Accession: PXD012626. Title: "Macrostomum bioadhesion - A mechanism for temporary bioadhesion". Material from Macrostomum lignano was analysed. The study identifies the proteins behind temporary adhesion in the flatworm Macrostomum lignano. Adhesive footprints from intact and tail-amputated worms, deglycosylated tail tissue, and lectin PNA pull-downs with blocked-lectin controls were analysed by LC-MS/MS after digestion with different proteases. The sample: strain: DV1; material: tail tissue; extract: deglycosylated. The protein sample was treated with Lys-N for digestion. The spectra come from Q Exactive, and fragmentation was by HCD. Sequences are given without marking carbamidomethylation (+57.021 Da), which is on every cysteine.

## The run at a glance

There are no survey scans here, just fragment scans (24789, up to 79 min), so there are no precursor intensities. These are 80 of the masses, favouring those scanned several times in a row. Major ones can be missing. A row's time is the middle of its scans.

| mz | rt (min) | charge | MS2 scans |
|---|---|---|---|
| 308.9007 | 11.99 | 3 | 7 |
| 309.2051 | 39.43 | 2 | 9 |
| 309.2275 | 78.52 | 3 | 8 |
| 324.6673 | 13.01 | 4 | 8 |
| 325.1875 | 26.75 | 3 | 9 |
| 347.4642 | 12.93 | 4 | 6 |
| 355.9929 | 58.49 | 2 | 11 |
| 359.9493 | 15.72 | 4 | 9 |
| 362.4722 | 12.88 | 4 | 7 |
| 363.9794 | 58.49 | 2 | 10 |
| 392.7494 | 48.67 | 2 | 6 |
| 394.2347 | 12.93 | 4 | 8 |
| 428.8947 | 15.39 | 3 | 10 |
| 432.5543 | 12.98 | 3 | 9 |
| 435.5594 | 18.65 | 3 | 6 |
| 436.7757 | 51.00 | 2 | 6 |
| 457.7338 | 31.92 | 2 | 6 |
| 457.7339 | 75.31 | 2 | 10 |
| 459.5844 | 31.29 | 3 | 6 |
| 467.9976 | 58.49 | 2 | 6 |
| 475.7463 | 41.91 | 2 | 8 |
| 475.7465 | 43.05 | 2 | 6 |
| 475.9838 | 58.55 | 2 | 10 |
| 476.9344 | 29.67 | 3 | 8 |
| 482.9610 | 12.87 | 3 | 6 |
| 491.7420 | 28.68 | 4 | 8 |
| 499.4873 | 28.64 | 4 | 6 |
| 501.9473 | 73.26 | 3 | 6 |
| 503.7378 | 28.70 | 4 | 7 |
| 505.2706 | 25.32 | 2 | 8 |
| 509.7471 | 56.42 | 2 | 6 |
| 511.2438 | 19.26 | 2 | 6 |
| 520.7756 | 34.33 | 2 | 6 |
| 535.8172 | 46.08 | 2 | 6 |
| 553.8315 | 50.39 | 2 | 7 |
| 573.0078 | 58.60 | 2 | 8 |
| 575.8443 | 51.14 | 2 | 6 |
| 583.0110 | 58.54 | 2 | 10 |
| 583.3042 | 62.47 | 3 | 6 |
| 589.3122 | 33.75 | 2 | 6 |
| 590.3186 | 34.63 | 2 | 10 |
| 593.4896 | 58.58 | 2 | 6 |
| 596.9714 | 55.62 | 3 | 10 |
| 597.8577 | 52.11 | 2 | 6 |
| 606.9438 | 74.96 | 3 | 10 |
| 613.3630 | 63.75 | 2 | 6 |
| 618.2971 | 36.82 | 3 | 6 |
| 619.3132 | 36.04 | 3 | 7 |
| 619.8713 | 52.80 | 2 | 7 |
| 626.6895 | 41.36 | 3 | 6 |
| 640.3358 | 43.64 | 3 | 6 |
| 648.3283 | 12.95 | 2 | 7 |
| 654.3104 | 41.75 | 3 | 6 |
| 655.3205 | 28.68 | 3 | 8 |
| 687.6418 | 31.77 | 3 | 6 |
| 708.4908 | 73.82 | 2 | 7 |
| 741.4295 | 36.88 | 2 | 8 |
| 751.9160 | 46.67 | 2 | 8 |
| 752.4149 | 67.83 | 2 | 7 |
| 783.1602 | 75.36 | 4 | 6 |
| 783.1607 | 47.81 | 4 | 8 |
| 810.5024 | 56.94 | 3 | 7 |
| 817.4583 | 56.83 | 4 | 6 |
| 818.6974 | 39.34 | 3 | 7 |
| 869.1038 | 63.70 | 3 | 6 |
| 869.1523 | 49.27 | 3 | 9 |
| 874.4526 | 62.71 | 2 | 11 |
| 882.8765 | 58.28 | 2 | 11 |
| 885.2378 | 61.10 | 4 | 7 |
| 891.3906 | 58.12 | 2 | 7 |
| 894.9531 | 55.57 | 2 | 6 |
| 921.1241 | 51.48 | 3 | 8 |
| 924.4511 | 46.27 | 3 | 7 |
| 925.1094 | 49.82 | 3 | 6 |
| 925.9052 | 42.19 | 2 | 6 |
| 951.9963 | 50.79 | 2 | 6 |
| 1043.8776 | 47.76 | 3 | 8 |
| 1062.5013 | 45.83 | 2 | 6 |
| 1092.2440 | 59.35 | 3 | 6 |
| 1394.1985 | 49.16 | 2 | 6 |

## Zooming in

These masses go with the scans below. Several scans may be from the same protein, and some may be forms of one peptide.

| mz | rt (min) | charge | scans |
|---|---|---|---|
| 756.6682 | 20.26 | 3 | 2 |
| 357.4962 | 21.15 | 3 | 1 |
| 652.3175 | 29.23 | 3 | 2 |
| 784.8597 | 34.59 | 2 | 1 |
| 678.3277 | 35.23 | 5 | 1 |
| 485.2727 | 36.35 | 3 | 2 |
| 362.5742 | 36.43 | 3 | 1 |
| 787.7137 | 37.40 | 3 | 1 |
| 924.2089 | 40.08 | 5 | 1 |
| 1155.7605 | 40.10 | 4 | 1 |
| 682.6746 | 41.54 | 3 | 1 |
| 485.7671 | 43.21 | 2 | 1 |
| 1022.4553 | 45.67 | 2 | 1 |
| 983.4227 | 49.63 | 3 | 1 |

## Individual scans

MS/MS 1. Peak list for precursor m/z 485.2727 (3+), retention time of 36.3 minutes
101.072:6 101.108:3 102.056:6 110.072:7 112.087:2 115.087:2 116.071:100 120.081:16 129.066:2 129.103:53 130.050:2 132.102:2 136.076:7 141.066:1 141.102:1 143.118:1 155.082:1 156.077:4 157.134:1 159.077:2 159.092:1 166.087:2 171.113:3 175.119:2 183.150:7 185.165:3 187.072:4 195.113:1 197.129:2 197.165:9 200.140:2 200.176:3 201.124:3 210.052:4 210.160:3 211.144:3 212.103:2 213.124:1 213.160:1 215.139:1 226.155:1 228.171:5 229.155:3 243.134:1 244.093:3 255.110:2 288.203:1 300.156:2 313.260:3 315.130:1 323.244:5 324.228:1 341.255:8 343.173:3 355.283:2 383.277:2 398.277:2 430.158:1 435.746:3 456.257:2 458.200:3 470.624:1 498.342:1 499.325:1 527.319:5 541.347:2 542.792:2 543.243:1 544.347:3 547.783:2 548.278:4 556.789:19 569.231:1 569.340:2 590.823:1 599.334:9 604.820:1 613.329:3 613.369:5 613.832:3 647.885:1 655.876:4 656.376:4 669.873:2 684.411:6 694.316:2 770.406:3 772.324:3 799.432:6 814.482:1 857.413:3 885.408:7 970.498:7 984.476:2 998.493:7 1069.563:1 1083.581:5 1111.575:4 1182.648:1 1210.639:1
Peaks accounted for:
  116.071 y1
  229.155 y2
  498.342 y4
  613.369 y5
  684.411 y6
  799.432 y7
  228.171 b2
  341.255 b3
  398.277 b4
  527.319 b5
  770.406 b7
  556.789 b10++
  613.329 b11++
  669.873 b12++
  210.160 b2-H2O
  211.144 b2-NH3
  323.244 b3-H2O
  324.228 b3-NH3
  547.783 b10-H2O++
  548.278 b10-NH3++
  604.820 b11-NH3++
  101.108 a1
  200.176 a2
  313.260 a3
  499.325 a5
  143.118 int. IG-CO
  159.077 int. GE-CO
  171.113 int. IG
  185.165 int. VI-CO
  187.072 int. GE
  213.160 int. VI
  244.093 int. QD
  300.156 int. IGE
  315.130 int. GEQ
  343.173 int. ADR
  383.277 int. RLL
  430.158 int. GEQD
  456.257 int. ADRL
  458.200 int. DADR
  101.072 imm Q
  102.056 imm E
  112.087 imm R-NH3
  613.832 b11++ 13C
Match: KVIGEQDADRLLP
Probability: 0.99

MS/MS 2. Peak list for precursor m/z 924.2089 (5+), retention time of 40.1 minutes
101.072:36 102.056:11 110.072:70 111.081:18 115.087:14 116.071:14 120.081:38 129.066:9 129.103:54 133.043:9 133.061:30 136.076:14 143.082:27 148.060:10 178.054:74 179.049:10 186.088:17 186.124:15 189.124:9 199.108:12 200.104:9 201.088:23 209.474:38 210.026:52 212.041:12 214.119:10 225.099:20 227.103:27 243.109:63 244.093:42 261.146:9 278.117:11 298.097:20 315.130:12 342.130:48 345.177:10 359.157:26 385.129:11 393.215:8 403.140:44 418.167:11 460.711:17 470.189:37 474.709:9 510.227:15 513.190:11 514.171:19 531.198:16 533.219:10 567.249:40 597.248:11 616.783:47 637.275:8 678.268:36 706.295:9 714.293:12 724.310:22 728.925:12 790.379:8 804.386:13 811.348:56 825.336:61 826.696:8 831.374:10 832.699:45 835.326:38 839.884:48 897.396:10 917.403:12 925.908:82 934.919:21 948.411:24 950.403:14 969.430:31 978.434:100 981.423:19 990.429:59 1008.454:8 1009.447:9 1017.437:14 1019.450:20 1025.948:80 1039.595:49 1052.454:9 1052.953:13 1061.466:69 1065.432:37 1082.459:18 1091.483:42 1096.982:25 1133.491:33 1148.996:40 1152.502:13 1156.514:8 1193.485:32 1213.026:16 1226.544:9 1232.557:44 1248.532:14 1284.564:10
Peaks accounted for:
  243.109 y2
  403.140 y3
  531.198 y4
  678.268 y5
  825.336 y6
  839.884 y13++
  897.396 y14++
  925.908 y15++
  990.429 y16++
  1025.948 y17++
  1061.466 y18++
  1096.982 y19++
  345.177 b3
  835.326 b7
  418.167 b7++
  948.411 b8
  474.709 b8++
  1019.450 b9
  510.227 b9++
  1133.491 b10
  567.249 b10++
  1232.557 b11
  616.783 b11++
  790.379 b14++
  934.919 b16++
  978.434 b17++
  1091.483 b19++
  1148.996 b20++
  1213.026 b21++
  832.699 b22+++
  225.099 y2-H2O
  385.129 y3-H2O
  513.190 y4-H2O
  514.171 y4-NH3
  831.374 y13-NH3++
  917.403 y15-NH3++
  981.423 y16-H2O++
  1017.437 y17-NH3++
  1052.454 y18-H2O++
  1052.953 y18-NH3++
  199.108 b2-NH3
  969.430 b17-H2O++
  115.087 int. AA-CO
  143.082 int. AA
  186.088 int. AN
  186.124 int. NV-CO
  200.104 int. QA
  201.088 int. AE
  214.119 int. NV
  227.103 int. PE
  244.093 int. QD
  298.097 int. HC
  315.130 int. DQA
  342.130 int. PED
  470.189 int. PEDQ
  637.275 int. PIHCE
  724.310 int. PIHCES
  101.072 imm Q
  102.056 imm E
  110.072 imm H
  120.081 imm F
  133.043 imm C(cam)
Match: KSESCQDIANVPIHCESPEDQAAAEGDCRPINNVFFQCHS
Probability: 0.99

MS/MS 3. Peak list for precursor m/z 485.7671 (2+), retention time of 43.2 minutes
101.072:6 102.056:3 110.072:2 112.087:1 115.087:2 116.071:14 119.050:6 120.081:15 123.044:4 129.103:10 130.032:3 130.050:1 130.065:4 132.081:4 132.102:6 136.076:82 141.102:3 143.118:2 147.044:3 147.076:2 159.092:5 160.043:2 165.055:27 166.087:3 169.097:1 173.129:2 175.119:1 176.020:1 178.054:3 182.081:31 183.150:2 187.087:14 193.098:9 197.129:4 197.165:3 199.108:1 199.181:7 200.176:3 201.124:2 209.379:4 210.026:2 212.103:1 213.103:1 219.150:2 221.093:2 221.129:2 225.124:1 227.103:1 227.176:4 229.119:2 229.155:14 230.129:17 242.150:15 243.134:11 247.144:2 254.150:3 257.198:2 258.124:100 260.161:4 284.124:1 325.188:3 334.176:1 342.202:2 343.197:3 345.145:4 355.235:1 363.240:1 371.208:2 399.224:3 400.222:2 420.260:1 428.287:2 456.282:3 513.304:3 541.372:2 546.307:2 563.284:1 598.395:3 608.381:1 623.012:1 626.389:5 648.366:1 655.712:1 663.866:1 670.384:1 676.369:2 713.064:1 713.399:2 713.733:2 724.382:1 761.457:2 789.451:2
Peaks accounted for:
  182.081 y1
  345.145 y2
  343.197 b3
  456.282 b4
  626.389 b6
  789.451 b7
  325.188 b3-H2O
  608.381 b6-H2O
  200.176 a2
  428.287 a4
  598.395 a6
  761.457 a7
  334.176 int. LGY
  342.202 int. DIL
  399.224 int. DILG
  136.076 imm Y
Match: KVDILGYY
Probability: 0.50

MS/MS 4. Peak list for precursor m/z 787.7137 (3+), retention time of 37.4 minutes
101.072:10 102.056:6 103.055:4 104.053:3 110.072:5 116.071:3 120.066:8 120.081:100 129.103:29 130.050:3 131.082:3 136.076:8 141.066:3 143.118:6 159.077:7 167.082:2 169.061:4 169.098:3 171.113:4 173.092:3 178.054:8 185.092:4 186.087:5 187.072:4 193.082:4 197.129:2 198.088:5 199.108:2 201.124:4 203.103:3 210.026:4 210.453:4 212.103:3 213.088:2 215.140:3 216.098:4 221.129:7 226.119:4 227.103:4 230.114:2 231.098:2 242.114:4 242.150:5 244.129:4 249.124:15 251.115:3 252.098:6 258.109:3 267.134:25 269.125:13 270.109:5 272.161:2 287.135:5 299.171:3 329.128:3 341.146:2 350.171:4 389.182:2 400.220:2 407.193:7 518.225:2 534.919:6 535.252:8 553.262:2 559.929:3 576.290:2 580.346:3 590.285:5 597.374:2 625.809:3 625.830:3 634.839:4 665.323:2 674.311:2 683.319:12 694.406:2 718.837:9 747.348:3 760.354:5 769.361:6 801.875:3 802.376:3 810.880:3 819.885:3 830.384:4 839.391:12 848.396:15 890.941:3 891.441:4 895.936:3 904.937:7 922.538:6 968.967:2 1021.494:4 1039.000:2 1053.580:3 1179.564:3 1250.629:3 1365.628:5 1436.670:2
Peaks accounted for:
  120.066 y1
  267.134 y2
  553.262 y5
  244.129 b2
  407.193 b3
  1021.494 b8
  1179.564 b10
  590.285 b10++
  625.809 b11++
  1365.628 b12
  683.319 b12++
  1436.670 b13
  718.837 b13++
  769.361 b14++
  819.885 b15++
  848.396 b16++
  904.937 b17++
  968.967 b18++
  102.056 y1-H2O
  249.124 y2-H2O
  350.171 y3-H2O
  535.252 y5-H2O
  226.119 b2-H2O
  227.103 b2-NH3
  389.182 b3-H2O
  674.311 b12-H2O++
  760.354 b14-H2O++
  810.880 b15-H2O++
  839.391 b16-H2O++
  895.936 b17-H2O++
  1039.000 b20-H2O++
  131.082 int. SA-CO
  141.066 int. SA-H2O
  143.118 int. GI-CO
  159.077 int. SA
  171.113 int. GI
  173.092 int. AT
  185.092 int. TT-H2O
  186.087 int. QG
  187.072 int. AD
  203.103 int. TT
  212.103 int. SAA-H2O
  213.088 int. TE-H2O
  230.114 int. SAA
  231.098 int. TE
  242.150 int. IQ
  258.109 int. AAD
  269.125 int. QGT-H2O
  272.161 int. TGI
  287.135 int. QGT
  299.171 int. GIQ
  400.220 int. TGIQ
  101.072 imm Q
  120.081 imm F
  136.076 imm Y
Match: KDYLRTEDSAADATTGIQGTFT
Probability: 0.99

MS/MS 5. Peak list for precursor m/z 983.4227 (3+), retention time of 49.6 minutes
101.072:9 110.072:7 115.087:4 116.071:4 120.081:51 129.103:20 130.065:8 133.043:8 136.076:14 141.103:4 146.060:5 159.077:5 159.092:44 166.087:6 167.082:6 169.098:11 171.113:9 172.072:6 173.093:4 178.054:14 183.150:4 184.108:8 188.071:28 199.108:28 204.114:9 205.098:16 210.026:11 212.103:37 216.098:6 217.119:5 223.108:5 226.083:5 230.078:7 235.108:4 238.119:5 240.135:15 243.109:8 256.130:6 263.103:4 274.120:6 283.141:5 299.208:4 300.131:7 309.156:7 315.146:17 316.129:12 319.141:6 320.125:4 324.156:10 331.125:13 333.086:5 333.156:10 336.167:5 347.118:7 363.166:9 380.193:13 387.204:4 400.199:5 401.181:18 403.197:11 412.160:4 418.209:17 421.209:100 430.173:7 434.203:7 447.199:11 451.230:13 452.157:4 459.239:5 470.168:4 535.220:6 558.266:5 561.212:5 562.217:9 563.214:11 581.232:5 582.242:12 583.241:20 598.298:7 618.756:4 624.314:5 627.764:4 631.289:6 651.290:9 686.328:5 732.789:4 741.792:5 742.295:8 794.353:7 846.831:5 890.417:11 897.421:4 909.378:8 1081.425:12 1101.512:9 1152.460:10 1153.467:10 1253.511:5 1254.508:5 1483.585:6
Peaks accounted for:
  205.098 y1
  333.156 y2
  447.199 y3
  651.290 y5
  890.417 y8
  1101.512 y10
  299.208 b3
  459.239 b4
  631.289 b6
  794.353 b7
  909.378 b8
  1081.425 b10
  1152.460 b11
  1253.511 b12
  741.792 b14++
  315.146 y2-H2O
  316.129 y2-NH3
  430.173 y3-NH3
  169.098 b2-NH3
  141.103 b3-H2O++
  732.789 b14-H2O++
  216.098 int. GSA
  238.119 int. SAP-H2O
  240.135 int. PAA
  256.130 int. SAP
  283.141 int. APN
  300.131 int. GNQ
  309.156 int. PNP
  319.141 int. FGN
  320.125 int. DFG
  331.125 int. TND
  333.086 int. CGD
  363.166 int. FGSA
  380.193 int. APNP
  387.204 int. PAAF
  451.230 int. PNPAA
  558.266 int. PAAFGN
  598.298 int. PNPAAF
  101.072 imm Q
  120.081 imm F
  133.043 imm C(cam)
  136.076 imm Y
  159.092 imm W
  742.295 b14++ 13C
  1153.467 b11 13C
  1254.508 b12 13C
Match: KGLCGDYDGDATNDFGSAPNPAAFGNQW as its M+3 isotope
Probability: 0.85
Other contenders: KGLCGDYDGDATN(+0.98)DFGSAPNPAAFGNQW as its M+2 isotope (confidence 0.10)
Either deamidation, or the instrument picked a heavier isotope.

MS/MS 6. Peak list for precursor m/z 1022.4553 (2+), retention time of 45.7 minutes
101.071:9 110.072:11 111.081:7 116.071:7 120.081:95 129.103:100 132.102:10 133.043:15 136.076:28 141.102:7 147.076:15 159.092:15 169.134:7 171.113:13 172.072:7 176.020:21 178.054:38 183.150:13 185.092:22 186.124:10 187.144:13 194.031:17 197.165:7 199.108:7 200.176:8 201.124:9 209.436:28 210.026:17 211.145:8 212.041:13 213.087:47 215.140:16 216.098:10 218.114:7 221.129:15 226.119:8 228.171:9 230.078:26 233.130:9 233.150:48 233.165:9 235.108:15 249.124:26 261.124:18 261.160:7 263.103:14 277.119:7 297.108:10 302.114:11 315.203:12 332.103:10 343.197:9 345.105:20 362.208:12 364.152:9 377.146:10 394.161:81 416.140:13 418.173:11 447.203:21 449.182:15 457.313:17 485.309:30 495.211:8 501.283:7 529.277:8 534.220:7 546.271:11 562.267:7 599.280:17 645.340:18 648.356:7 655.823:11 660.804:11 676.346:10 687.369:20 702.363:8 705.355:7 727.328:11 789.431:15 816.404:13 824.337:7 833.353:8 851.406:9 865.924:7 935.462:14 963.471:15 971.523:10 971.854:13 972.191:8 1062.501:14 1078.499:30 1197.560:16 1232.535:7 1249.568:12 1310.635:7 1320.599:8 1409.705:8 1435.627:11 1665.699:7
Peaks accounted for:
  132.102 y1
  233.150 y2
  228.171 b2
  315.203 b3
  485.309 b5
  645.340 b6
  702.363 b7
  816.404 b8
  963.471 b9
  1078.499 b10
  1249.568 b12
  1320.599 b13
  660.804 b13++
  1435.627 b14
  215.140 y2-H2O
  362.208 y3-H2O
  211.145 b2-NH3
  1232.535 b12-NH3
  824.337 b16-NH3++
  200.176 a2
  457.313 a5
  332.103 int. CGN
  345.105 int. DND
  364.152 int. DFT
  377.146 int. NFD
  416.140 int. ADND
  418.173 int. SGLC
  120.081 imm F
  133.043 imm C(cam)
Match: KVSGLCGNFDGNADNDFTI
Probability: 0.99

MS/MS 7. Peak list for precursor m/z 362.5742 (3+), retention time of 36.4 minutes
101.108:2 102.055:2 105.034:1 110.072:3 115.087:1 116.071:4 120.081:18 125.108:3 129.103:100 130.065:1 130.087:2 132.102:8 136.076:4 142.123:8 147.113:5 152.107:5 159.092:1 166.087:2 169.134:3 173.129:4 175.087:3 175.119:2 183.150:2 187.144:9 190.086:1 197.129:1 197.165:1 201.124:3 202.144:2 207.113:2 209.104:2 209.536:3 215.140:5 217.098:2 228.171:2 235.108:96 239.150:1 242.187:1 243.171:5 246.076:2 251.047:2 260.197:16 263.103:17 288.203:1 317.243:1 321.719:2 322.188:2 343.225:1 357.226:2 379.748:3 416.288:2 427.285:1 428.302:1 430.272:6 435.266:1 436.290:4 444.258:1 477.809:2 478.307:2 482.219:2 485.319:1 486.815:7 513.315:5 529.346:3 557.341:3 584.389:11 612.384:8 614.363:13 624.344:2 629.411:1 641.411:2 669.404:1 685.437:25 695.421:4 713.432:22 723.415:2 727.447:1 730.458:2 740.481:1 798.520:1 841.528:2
Peaks accounted for:
  132.102 y1
  260.197 y2
  416.288 y4
  436.290 y8++
  486.815 y9++
  215.140 b2
  557.341 b5
  727.447 b7
  477.809 b9++
  242.187 y2-H2O
  243.171 y2-NH3
  427.285 y8-H2O++
  197.129 b2-H2O
  187.144 a2
  529.346 a5
  101.108 imm K
  478.307 b9++ 13C
Match: LTVRSIGVKL
Probability: 0.90

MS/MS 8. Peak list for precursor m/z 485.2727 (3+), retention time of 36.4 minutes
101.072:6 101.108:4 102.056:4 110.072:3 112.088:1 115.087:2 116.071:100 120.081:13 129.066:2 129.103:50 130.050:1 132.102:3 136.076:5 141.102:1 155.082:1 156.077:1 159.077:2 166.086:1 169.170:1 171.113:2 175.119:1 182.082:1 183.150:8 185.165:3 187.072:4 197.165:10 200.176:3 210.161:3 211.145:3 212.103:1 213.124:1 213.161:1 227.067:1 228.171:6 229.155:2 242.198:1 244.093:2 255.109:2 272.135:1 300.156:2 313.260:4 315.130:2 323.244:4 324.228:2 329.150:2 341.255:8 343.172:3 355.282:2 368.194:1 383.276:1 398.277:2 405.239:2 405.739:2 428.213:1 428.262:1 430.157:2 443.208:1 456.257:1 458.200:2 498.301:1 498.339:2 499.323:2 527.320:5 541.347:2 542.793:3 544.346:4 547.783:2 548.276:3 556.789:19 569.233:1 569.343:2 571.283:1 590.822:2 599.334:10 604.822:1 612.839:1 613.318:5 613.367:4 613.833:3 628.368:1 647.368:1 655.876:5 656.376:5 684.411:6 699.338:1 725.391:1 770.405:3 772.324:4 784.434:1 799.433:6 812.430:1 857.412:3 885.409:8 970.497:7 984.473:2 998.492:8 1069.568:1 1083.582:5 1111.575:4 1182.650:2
The same precursor as scan 1 and at about the same time. Shared peaks include that scan's b7, b10++, y1, y2, y4, y5, y6 and y7.
Peaks accounted for:
  116.071 y1
  229.155 y2
  498.339 y4
  613.367 y5
  684.411 y6
  799.433 y7
  228.171 b2
  341.255 b3
  398.277 b4
  527.320 b5
  770.405 b7
  556.789 b10++
  210.161 b2-H2O
  211.145 b2-NH3
  323.244 b3-H2O
  324.228 b3-NH3
  547.783 b10-H2O++
  548.276 b10-NH3++
  604.822 b11-NH3++
  101.108 a1
  200.176 a2
  313.260 a3
  499.323 a5
  159.077 int. GE-CO
  171.113 int. IG
  185.165 int. VI-CO
  187.072 int. GE
  213.161 int. VI
  244.093 int. QD
  272.135 int. DR
  300.156 int. IGE
  315.130 int. GEQ
  343.172 int. ADR
  383.276 int. RLL
  428.213 int. IGEQ
  430.157 int. GEQD
  456.257 int. ADRL
  458.200 int. DADR
  498.301 int. DRLL
  101.072 imm Q
  102.056 imm E
  112.088 imm R-NH3
Match: KVIGEQDADRLLP
Probability: 0.99

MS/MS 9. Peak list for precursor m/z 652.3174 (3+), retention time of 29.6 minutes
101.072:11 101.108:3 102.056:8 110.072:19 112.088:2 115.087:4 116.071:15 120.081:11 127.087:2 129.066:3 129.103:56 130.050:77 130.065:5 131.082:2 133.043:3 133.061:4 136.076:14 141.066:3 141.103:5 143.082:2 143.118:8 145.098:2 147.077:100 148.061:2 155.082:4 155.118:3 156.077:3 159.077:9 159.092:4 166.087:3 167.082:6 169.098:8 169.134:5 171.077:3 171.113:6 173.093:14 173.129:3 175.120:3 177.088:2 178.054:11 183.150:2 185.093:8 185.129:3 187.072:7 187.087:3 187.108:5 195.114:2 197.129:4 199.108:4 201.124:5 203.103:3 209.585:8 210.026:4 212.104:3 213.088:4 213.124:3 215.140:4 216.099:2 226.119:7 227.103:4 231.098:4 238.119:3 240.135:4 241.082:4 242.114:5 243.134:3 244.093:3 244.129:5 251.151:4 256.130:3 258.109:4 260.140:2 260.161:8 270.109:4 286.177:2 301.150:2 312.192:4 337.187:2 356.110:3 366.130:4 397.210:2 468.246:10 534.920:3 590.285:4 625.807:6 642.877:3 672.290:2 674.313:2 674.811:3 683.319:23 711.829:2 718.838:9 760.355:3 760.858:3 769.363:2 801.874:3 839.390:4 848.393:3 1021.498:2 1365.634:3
Relative to scan 4, this peptide measures about 406.19 Da lighter. Recurring here: scan 4's b8, b10++, b11++, b12, b12++, b13++, b14++ and b16++. Shifted by that mass: scan 4's y5 to 147.077 (y1 here).
Peaks accounted for:
  147.077 y1
  260.161 y2
  244.129 b2
  1021.498 b8
  590.285 b10++
  625.807 b11++
  1365.634 b12
  683.319 b12++
  718.838 b13++
  769.363 b14++
  848.393 b16++
  129.066 y1-H2O
  130.050 y1-NH3
  243.134 y2-NH3
  226.119 b2-H2O
  227.103 b2-NH3
  674.313 b12-H2O++
  674.811 b12-NH3++
  760.355 b14-H2O++
  839.390 b16-H2O++
  101.108 a1
  115.087 int. AA-CO
  131.082 int. SA-CO
  141.066 int. SA-H2O
  143.082 int. AA
  143.118 int. GI-CO
  145.098 int. AT-CO
  155.082 int. AT-H2O
  159.077 int. SA
  171.113 int. GI
  173.093 int. AT
  185.093 int. TT-H2O
  187.072 int. AD
  203.103 int. TT
  213.088 int. TE-H2O
  231.098 int. TE
  258.109 int. AAD
  101.072 imm Q
  102.056 imm E
  112.088 imm R-NH3
  136.076 imm Y
  760.858 b14-H2O++ 13C
Match: KDYLRTEDSAADATTGIQ
Probability: 0.99

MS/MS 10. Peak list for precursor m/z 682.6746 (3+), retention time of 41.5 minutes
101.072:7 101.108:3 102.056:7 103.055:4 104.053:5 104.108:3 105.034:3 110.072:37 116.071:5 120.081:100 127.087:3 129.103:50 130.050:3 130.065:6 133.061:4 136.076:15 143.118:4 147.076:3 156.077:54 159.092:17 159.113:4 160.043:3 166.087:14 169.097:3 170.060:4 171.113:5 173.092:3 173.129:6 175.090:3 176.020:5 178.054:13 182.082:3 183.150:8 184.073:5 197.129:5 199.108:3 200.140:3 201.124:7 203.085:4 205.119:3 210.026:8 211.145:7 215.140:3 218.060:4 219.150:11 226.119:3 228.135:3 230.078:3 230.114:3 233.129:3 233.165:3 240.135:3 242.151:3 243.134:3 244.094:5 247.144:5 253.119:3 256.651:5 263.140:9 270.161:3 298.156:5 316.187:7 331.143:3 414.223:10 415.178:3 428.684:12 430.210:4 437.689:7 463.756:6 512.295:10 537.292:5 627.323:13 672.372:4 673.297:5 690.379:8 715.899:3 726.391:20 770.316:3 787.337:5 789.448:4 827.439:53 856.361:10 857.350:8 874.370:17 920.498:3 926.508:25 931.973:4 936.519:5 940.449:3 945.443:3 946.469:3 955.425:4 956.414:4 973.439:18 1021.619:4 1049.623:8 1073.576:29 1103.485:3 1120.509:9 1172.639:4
Peaks accounted for:
  156.077 y1
  512.295 y4
  256.651 y4++
  627.323 y5
  726.391 y6
  827.439 y7
  414.223 y7++
  926.508 y8
  463.756 y8++
  1073.576 y9
  537.292 y9++
  1172.639 y10
  430.210 b3
  673.297 b5
  787.337 b6
  874.370 b7
  437.689 b7++
  973.439 b8
  1120.509 b9
  298.156 b2-NH3
  770.316 b6-NH3
  856.361 b7-H2O
  857.350 b7-NH3
  428.684 b7-H2O++
  955.425 b8-H2O
  956.414 b8-NH3
  1103.485 b9-NH3
  101.108 a1
  945.443 a8
  173.129 int. VT-CO
  201.124 int. VT
  219.150 int. VF-CO
  230.078 int. DN
  244.094 int. NE
  247.144 int. VF
  102.056 imm E
  110.072 imm H
  120.081 imm F
  159.092 imm W
Match: KWDNENSVFVTVDRSLH
Probability: 0.99

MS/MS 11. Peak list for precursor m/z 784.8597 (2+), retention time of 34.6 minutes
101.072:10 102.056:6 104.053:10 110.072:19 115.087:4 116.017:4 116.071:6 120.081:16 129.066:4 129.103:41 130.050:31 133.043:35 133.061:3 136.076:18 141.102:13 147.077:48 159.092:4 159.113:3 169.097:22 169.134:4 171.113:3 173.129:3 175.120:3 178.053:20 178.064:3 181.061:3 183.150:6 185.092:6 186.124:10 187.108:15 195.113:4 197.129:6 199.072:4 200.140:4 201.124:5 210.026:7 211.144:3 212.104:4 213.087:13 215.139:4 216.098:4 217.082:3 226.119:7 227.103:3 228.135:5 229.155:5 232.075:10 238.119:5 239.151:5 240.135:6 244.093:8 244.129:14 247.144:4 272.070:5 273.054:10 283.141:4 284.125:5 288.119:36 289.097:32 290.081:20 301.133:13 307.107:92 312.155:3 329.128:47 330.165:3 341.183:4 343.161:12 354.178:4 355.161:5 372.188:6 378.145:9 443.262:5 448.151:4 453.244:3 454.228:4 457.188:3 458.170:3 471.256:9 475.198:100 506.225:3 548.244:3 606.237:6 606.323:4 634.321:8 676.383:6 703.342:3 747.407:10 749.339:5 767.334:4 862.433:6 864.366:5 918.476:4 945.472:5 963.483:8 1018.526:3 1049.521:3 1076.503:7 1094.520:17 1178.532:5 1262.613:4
Peaks accounted for:
  147.077 y1
  307.107 y2
  378.145 y3
  475.198 y4
  606.237 y5
  244.129 b2
  372.188 b3
  471.256 b4
  634.321 b5
  747.407 b6
  862.433 b7
  963.483 b8
  1094.520 b9
  1262.613 b11
  129.066 y1-H2O
  130.050 y1-NH3
  289.097 y2-H2O
  290.081 y2-NH3
  457.188 y4-H2O
  458.170 y4-NH3
  226.119 b2-H2O
  227.103 b2-NH3
  354.178 b3-H2O
  355.161 b3-NH3
  453.244 b4-H2O
  454.228 b4-NH3
  945.472 b8-H2O
  1076.503 b9-H2O
  443.262 a4
  606.323 a5
  141.102 int. PA-CO
  169.097 int. PA
  199.072 int. DT-H2O
  200.140 int. QV-CO
  216.098 int. DQ-CO
  217.082 int. DT
  228.135 int. QV
  232.075 int. AC
  244.093 int. DQ
  312.155 int. LDT-H2O
  329.128 int. PAC
  330.165 int. LDT
  343.161 int. DQV
  506.225 int. DQVY
  101.072 imm Q
  104.053 imm M
  133.043 imm C(cam)
  136.076 imm Y
Match: KDQVYLDTMPACQ
Probability: 0.99

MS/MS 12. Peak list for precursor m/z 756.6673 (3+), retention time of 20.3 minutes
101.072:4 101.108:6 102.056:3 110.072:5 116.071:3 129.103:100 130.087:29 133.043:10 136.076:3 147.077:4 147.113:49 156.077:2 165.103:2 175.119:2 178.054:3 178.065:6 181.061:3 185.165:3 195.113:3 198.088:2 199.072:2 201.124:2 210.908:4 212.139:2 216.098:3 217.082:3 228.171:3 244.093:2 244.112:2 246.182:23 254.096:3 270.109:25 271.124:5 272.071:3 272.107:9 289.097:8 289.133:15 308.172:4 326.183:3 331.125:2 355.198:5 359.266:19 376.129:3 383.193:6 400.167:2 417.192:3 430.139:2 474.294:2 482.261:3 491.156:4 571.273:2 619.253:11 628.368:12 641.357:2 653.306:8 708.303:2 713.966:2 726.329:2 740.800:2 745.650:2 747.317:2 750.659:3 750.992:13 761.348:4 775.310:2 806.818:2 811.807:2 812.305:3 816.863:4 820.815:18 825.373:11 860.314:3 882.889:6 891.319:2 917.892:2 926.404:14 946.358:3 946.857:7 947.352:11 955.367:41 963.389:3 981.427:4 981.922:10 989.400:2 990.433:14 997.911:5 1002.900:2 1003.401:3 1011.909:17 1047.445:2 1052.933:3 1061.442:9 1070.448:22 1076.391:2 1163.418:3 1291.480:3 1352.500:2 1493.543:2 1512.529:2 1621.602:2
Peaks accounted for:
  147.113 y1
  246.182 y2
  359.266 y3
  474.294 y4
  628.368 y6
  653.306 y12++
  761.348 y14++
  825.373 y15++
  882.889 y16++
  926.404 y17++
  990.433 y18++
  1070.448 y19++
  713.966 y19+++
  289.133 b2
  417.192 b3
  619.253 b5
  747.317 b6
  963.389 b8
  740.800 b13++
  820.815 b14++
  955.367 b17++
  1011.909 b18++
  1061.442 b19++
  129.103 y1-H2O
  130.087 y1-NH3
  228.171 y2-H2O
  816.863 y15-NH3++
  917.892 y17-NH3++
  981.427 y18-H2O++
  981.922 y18-NH3++
  271.124 b2-H2O
  272.107 b2-NH3
  400.167 b3-NH3
  946.358 b8-NH3
  811.807 b14-H2O++
  812.305 b14-NH3++
  946.857 b17-NH3++
  1002.900 b18-H2O++
  1003.401 b18-NH3++
  1052.933 b19-NH3++
  101.108 a1
  750.659 precursor-H2O+++
  750.992 precursor-NH3+++
  198.088 int. QS-H2O
  199.072 int. SE-H2O
  216.098 int. QS
  217.082 int. SE
  244.093 int. N(+0.98)Q
  270.109 int. PGD
  289.097 int. CQ
  331.125 int. QSN(+0.98)
  376.129 int. CQS
  383.193 int. PGDL
  430.139 int. CPGD
  482.261 int. PGDLV
  491.156 int. CQSN(+0.98)
  101.072 imm Q
  102.056 imm E
  133.043 imm C(cam)
  947.352 b17-NH3++ 13C
Match: KCQSN(+0.98)QSESGRCGCPGDLVK
Probability: 0.99

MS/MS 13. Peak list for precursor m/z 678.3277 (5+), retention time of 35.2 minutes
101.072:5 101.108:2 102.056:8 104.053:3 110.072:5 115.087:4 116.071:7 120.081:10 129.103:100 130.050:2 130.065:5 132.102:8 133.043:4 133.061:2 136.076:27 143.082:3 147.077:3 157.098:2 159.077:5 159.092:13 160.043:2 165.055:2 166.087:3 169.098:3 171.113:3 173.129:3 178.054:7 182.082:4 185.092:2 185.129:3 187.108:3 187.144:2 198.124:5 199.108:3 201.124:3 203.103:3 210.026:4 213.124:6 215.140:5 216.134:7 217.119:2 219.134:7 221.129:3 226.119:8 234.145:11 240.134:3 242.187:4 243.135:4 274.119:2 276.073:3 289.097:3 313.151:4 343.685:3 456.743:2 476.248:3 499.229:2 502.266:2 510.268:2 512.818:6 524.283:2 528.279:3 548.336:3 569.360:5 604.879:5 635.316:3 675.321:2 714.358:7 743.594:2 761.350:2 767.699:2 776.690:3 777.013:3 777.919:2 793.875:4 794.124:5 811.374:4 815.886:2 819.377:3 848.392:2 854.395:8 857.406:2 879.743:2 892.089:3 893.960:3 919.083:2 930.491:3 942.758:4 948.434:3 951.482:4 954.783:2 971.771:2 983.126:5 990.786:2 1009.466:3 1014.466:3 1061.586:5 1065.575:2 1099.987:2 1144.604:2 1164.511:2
Peaks accounted for:
  234.145 y2
  635.316 y6
  767.699 y20+++
  811.374 y21+++
  854.395 y22+++
  892.089 y23+++
  983.126 y25+++
  216.134 b2
  157.098 b3++
  221.129 b4++
  528.279 b5
  714.358 b6
  971.771 b24+++
  990.786 b25+++
  1014.466 b26+++
  217.119 y2-NH3
  201.124 y4-NH3++
  198.124 b2-H2O
  199.108 b2-NH3
  510.268 b5-H2O
  101.108 a1
  289.097 int. CGA
  313.151 int. SPQ
  499.229 int. PQSW
  101.072 imm Q
  102.056 imm E
  104.053 imm M
  133.043 imm C(cam)
  136.076 imm Y
  159.092 imm W
Match: KSPQSWIEMCTANSRRRDYAESVCGAIKS
Probability: 0.90

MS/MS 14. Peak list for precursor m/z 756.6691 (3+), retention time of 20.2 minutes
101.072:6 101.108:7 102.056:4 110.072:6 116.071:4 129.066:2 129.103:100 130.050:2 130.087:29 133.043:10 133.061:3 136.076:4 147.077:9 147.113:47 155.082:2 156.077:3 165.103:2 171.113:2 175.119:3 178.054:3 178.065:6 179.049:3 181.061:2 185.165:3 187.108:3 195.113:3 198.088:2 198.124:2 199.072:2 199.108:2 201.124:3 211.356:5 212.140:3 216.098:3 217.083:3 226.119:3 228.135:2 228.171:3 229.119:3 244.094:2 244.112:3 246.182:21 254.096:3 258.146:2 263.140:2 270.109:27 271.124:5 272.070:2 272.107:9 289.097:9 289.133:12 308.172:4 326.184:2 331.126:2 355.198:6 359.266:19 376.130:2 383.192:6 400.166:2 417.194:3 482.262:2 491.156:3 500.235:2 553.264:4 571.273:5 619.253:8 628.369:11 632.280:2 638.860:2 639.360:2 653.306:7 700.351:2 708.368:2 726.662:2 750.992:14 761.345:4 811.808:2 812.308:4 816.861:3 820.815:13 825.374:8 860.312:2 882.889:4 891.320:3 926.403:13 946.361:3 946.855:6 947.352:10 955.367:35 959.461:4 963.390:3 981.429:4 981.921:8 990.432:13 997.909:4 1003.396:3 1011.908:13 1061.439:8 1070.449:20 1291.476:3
The same precursor as scan 12 and at about the same time. The peaks in common include scan 12's y6, y12++, y14++, y15++, y16++, y17++, y18++ and y19++.
Peaks accounted for:
  147.113 y1
  246.182 y2
  359.266 y3
  628.369 y6
  653.306 y12++
  761.345 y14++
  825.374 y15++
  882.889 y16++
  926.403 y17++
  990.432 y18++
  1070.449 y19++
  289.133 b2
  417.194 b3
  619.253 b5
  963.390 b8
  632.280 b11++
  820.815 b14++
  955.367 b17++
  1011.908 b18++
  1061.439 b19++
  129.103 y1-H2O
  130.087 y1-NH3
  228.171 y2-H2O
  816.861 y15-NH3++
  981.429 y18-H2O++
  981.921 y18-NH3++
  271.124 b2-H2O
  272.107 b2-NH3
  400.166 b3-NH3
  946.361 b8-NH3
  811.808 b14-H2O++
  812.308 b14-NH3++
  946.855 b17-NH3++
  1003.396 b18-NH3++
  101.108 a1
  750.992 precursor-NH3+++
  155.082 int. PG
  198.088 int. QS-H2O
  199.072 int. SE-H2O
  201.124 int. DL-CO
  216.098 int. QS
  217.083 int. SE
  229.119 int. DL
  244.094 int. N(+0.98)Q
  270.109 int. PGD
  289.097 int. CQ
  331.126 int. QSN(+0.98)
  376.130 int. CQS
  383.192 int. PGDL
  482.262 int. PGDLV
  491.156 int. CQSN(+0.98)
  101.072 imm Q
  102.056 imm E
  133.043 imm C(cam)
  947.352 b17-NH3++ 13C
Match: KCQSN(+0.98)QSESGRCGCPGDLVK
Probability: 0.99

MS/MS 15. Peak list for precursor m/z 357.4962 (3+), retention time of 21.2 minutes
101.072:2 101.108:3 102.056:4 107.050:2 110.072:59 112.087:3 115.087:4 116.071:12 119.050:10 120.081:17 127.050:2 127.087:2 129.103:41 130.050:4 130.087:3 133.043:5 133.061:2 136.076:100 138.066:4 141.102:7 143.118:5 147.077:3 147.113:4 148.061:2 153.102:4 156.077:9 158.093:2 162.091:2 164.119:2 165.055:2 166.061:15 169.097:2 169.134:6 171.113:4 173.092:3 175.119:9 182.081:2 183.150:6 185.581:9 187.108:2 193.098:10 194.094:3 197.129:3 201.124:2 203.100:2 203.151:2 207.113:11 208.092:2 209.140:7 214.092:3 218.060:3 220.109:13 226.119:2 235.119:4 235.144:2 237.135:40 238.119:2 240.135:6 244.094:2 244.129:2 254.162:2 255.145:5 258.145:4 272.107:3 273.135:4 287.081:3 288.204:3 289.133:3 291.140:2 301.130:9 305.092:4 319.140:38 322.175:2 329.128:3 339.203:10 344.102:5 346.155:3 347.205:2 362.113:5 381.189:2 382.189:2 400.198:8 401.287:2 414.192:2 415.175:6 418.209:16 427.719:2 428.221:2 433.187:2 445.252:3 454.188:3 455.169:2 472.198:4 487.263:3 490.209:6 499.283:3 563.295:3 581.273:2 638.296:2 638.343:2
Peaks accounted for:
  182.081 y1
  319.140 y2
  418.209 y3
  581.273 y4
  291.140 y4++
  638.296 y5
  289.133 b2
  346.155 b3
  433.187 b4
  490.209 b5
  301.130 y2-H2O
  400.198 y3-H2O
  272.107 b2-NH3
  329.128 b3-NH3
  415.175 b4-H2O
  208.092 b4-H2O++
  472.198 b5-H2O
  101.108 a1
  287.081 int. CGS-H2O
  305.092 int. CGS
  362.113 int. CGSG
  110.072 imm H
  133.043 imm C(cam)
  136.076 imm Y
Match: KCGSGYVHY
Probability: 0.99

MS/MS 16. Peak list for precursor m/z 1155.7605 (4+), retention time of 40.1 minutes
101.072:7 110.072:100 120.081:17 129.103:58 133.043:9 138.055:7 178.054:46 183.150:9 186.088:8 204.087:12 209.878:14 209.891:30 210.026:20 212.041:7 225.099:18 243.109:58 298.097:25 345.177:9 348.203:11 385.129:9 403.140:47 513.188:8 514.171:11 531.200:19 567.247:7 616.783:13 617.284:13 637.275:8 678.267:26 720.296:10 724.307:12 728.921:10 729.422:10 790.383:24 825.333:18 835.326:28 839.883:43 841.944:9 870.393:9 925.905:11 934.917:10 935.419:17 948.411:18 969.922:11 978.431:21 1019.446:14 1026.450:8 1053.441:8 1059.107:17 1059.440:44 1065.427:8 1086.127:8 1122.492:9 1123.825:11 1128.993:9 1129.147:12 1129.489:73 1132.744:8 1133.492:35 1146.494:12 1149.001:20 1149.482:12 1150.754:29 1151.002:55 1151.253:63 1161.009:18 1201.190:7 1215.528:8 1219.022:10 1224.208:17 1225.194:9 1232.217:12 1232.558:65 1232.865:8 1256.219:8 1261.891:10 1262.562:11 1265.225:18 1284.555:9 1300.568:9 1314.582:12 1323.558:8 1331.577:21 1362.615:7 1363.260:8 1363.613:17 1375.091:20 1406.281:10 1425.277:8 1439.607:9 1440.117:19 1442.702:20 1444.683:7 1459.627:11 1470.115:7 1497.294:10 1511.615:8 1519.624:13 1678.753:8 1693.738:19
Peaks accounted for:
  243.109 y2
  403.140 y3
  531.200 y4
  678.267 y5
  825.333 y6
  1362.615 y11
  1678.753 y13
  839.883 y13++
  925.905 y15++
  1161.009 y20++
  1331.577 y23++
  1375.091 y24++
  1439.607 y25++
  1519.624 y26++
  1059.107 y27+++
  1129.147 y29+++
  345.177 b3
  720.296 b6
  835.326 b7
  948.411 b8
  1019.446 b9
  1133.492 b10
  567.247 b10++
  1232.558 b11
  616.783 b11++
  1442.702 b13
  790.383 b14++
  870.393 b15++
  934.917 b16++
  978.431 b17++
  1149.001 b20++
  1470.115 b27++
  225.099 y2-H2O
  385.129 y3-H2O
  513.188 y4-H2O
  514.171 y4-NH3
  1215.528 b11-NH3
  969.922 b17-NH3++
  1150.754 precursor-NH3++++
  186.088 int. AN
  298.097 int. HC
  348.203 int. PIH
  637.275 int. PIHCE
  724.307 int. PIHCES
  101.072 imm Q
  110.072 imm H
  120.081 imm F
  133.043 imm C(cam)
  617.284 b11++ 13C
  935.419 b16++ 13C
  1059.440 y27+++ 13C
  1129.489 y29+++ 13C
  1151.002 precursor-NH3++++ 13C
  1151.253 precursor-NH3++++ 13C2
  1363.613 y11 13C
  1440.117 y25++ 13C
Match: KSESCQDIANVPIHCESPEDQAAAEGDCRPINNVFFQCHS as its M+3 isotope
Probability: 0.99

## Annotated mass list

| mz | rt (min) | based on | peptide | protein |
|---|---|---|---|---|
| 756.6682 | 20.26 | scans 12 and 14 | KCQSN(+0.98)QSESGRCGCPGDLVK | SCO-spondin (A0A267FNX5) |
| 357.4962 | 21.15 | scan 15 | KCGSGYVHY | SCO-spondin (A0A267FNX5) |
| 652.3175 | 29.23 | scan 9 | KDYLRTEDSAADATTGIQ | CRAL-TRIO domain-containing protein (A0A1I8GWT8) |
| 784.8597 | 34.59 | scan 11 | KDQVYLDTMPACQ | a variant or close relative of SCO-spondin (A0A267FNX5) |
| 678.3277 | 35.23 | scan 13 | KSPQSWIEMCTANSRRRDYAESVCGAIKS | SCO-spondin (A0A267FNX5) |
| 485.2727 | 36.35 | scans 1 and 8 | KVIGEQDADRLLP | CRAL-TRIO domain-containing protein (A0A1I8GWT8) |
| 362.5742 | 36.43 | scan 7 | LTVRSIGVKL | SCO-spondin (A0A267FNX5) |
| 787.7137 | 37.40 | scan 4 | KDYLRTEDSAADATTGIQGTFT | CRAL-TRIO domain-containing protein (A0A1I8GWT8) |
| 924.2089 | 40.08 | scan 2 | KSESCQDIANVPIHCESPEDQAAAEGDCRPINNVFFQCHS | SCO-spondin (A0A267FNX5) |
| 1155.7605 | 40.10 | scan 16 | KSESCQDIANVPIHCESPEDQAAAEGDCRPINNVFFQCHS as its M+3 isotope | SCO-spondin (A0A267FNX5) |
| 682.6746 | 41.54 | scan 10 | KWDNENSVFVTVDRSLH | SCO-spondin (A0A267FNX5) |
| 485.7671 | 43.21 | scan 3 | KVDILGYY (only a guess) | SCO-spondin (A0A267FNX5), if the peptide is right |
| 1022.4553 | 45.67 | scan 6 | KVSGLCGNFDGNADNDFTI | SCO-spondin (A0A267FNX5) |
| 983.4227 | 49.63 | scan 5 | KGLCGDYDGDATNDFGSAPNPAAFGNQW as its M+3 isotope | SCO-spondin (A0A267FNX5) |

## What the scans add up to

- Scans 1, 4, 8 and 9: 3 peptides of CRAL-TRIO domain-containing protein (A0A1I8GWT8). These scans cover residues 271-283 and 973-994 of its 997 residues.
- Scans 2, 5, 6, 7, 10, 11, 12, 13, 14, 15 and 16: 9 peptides of SCO-spondin (BOX15_Mlig000138g1, A0A267FNX5) or of its close relatives. Scan 3 may belong here too.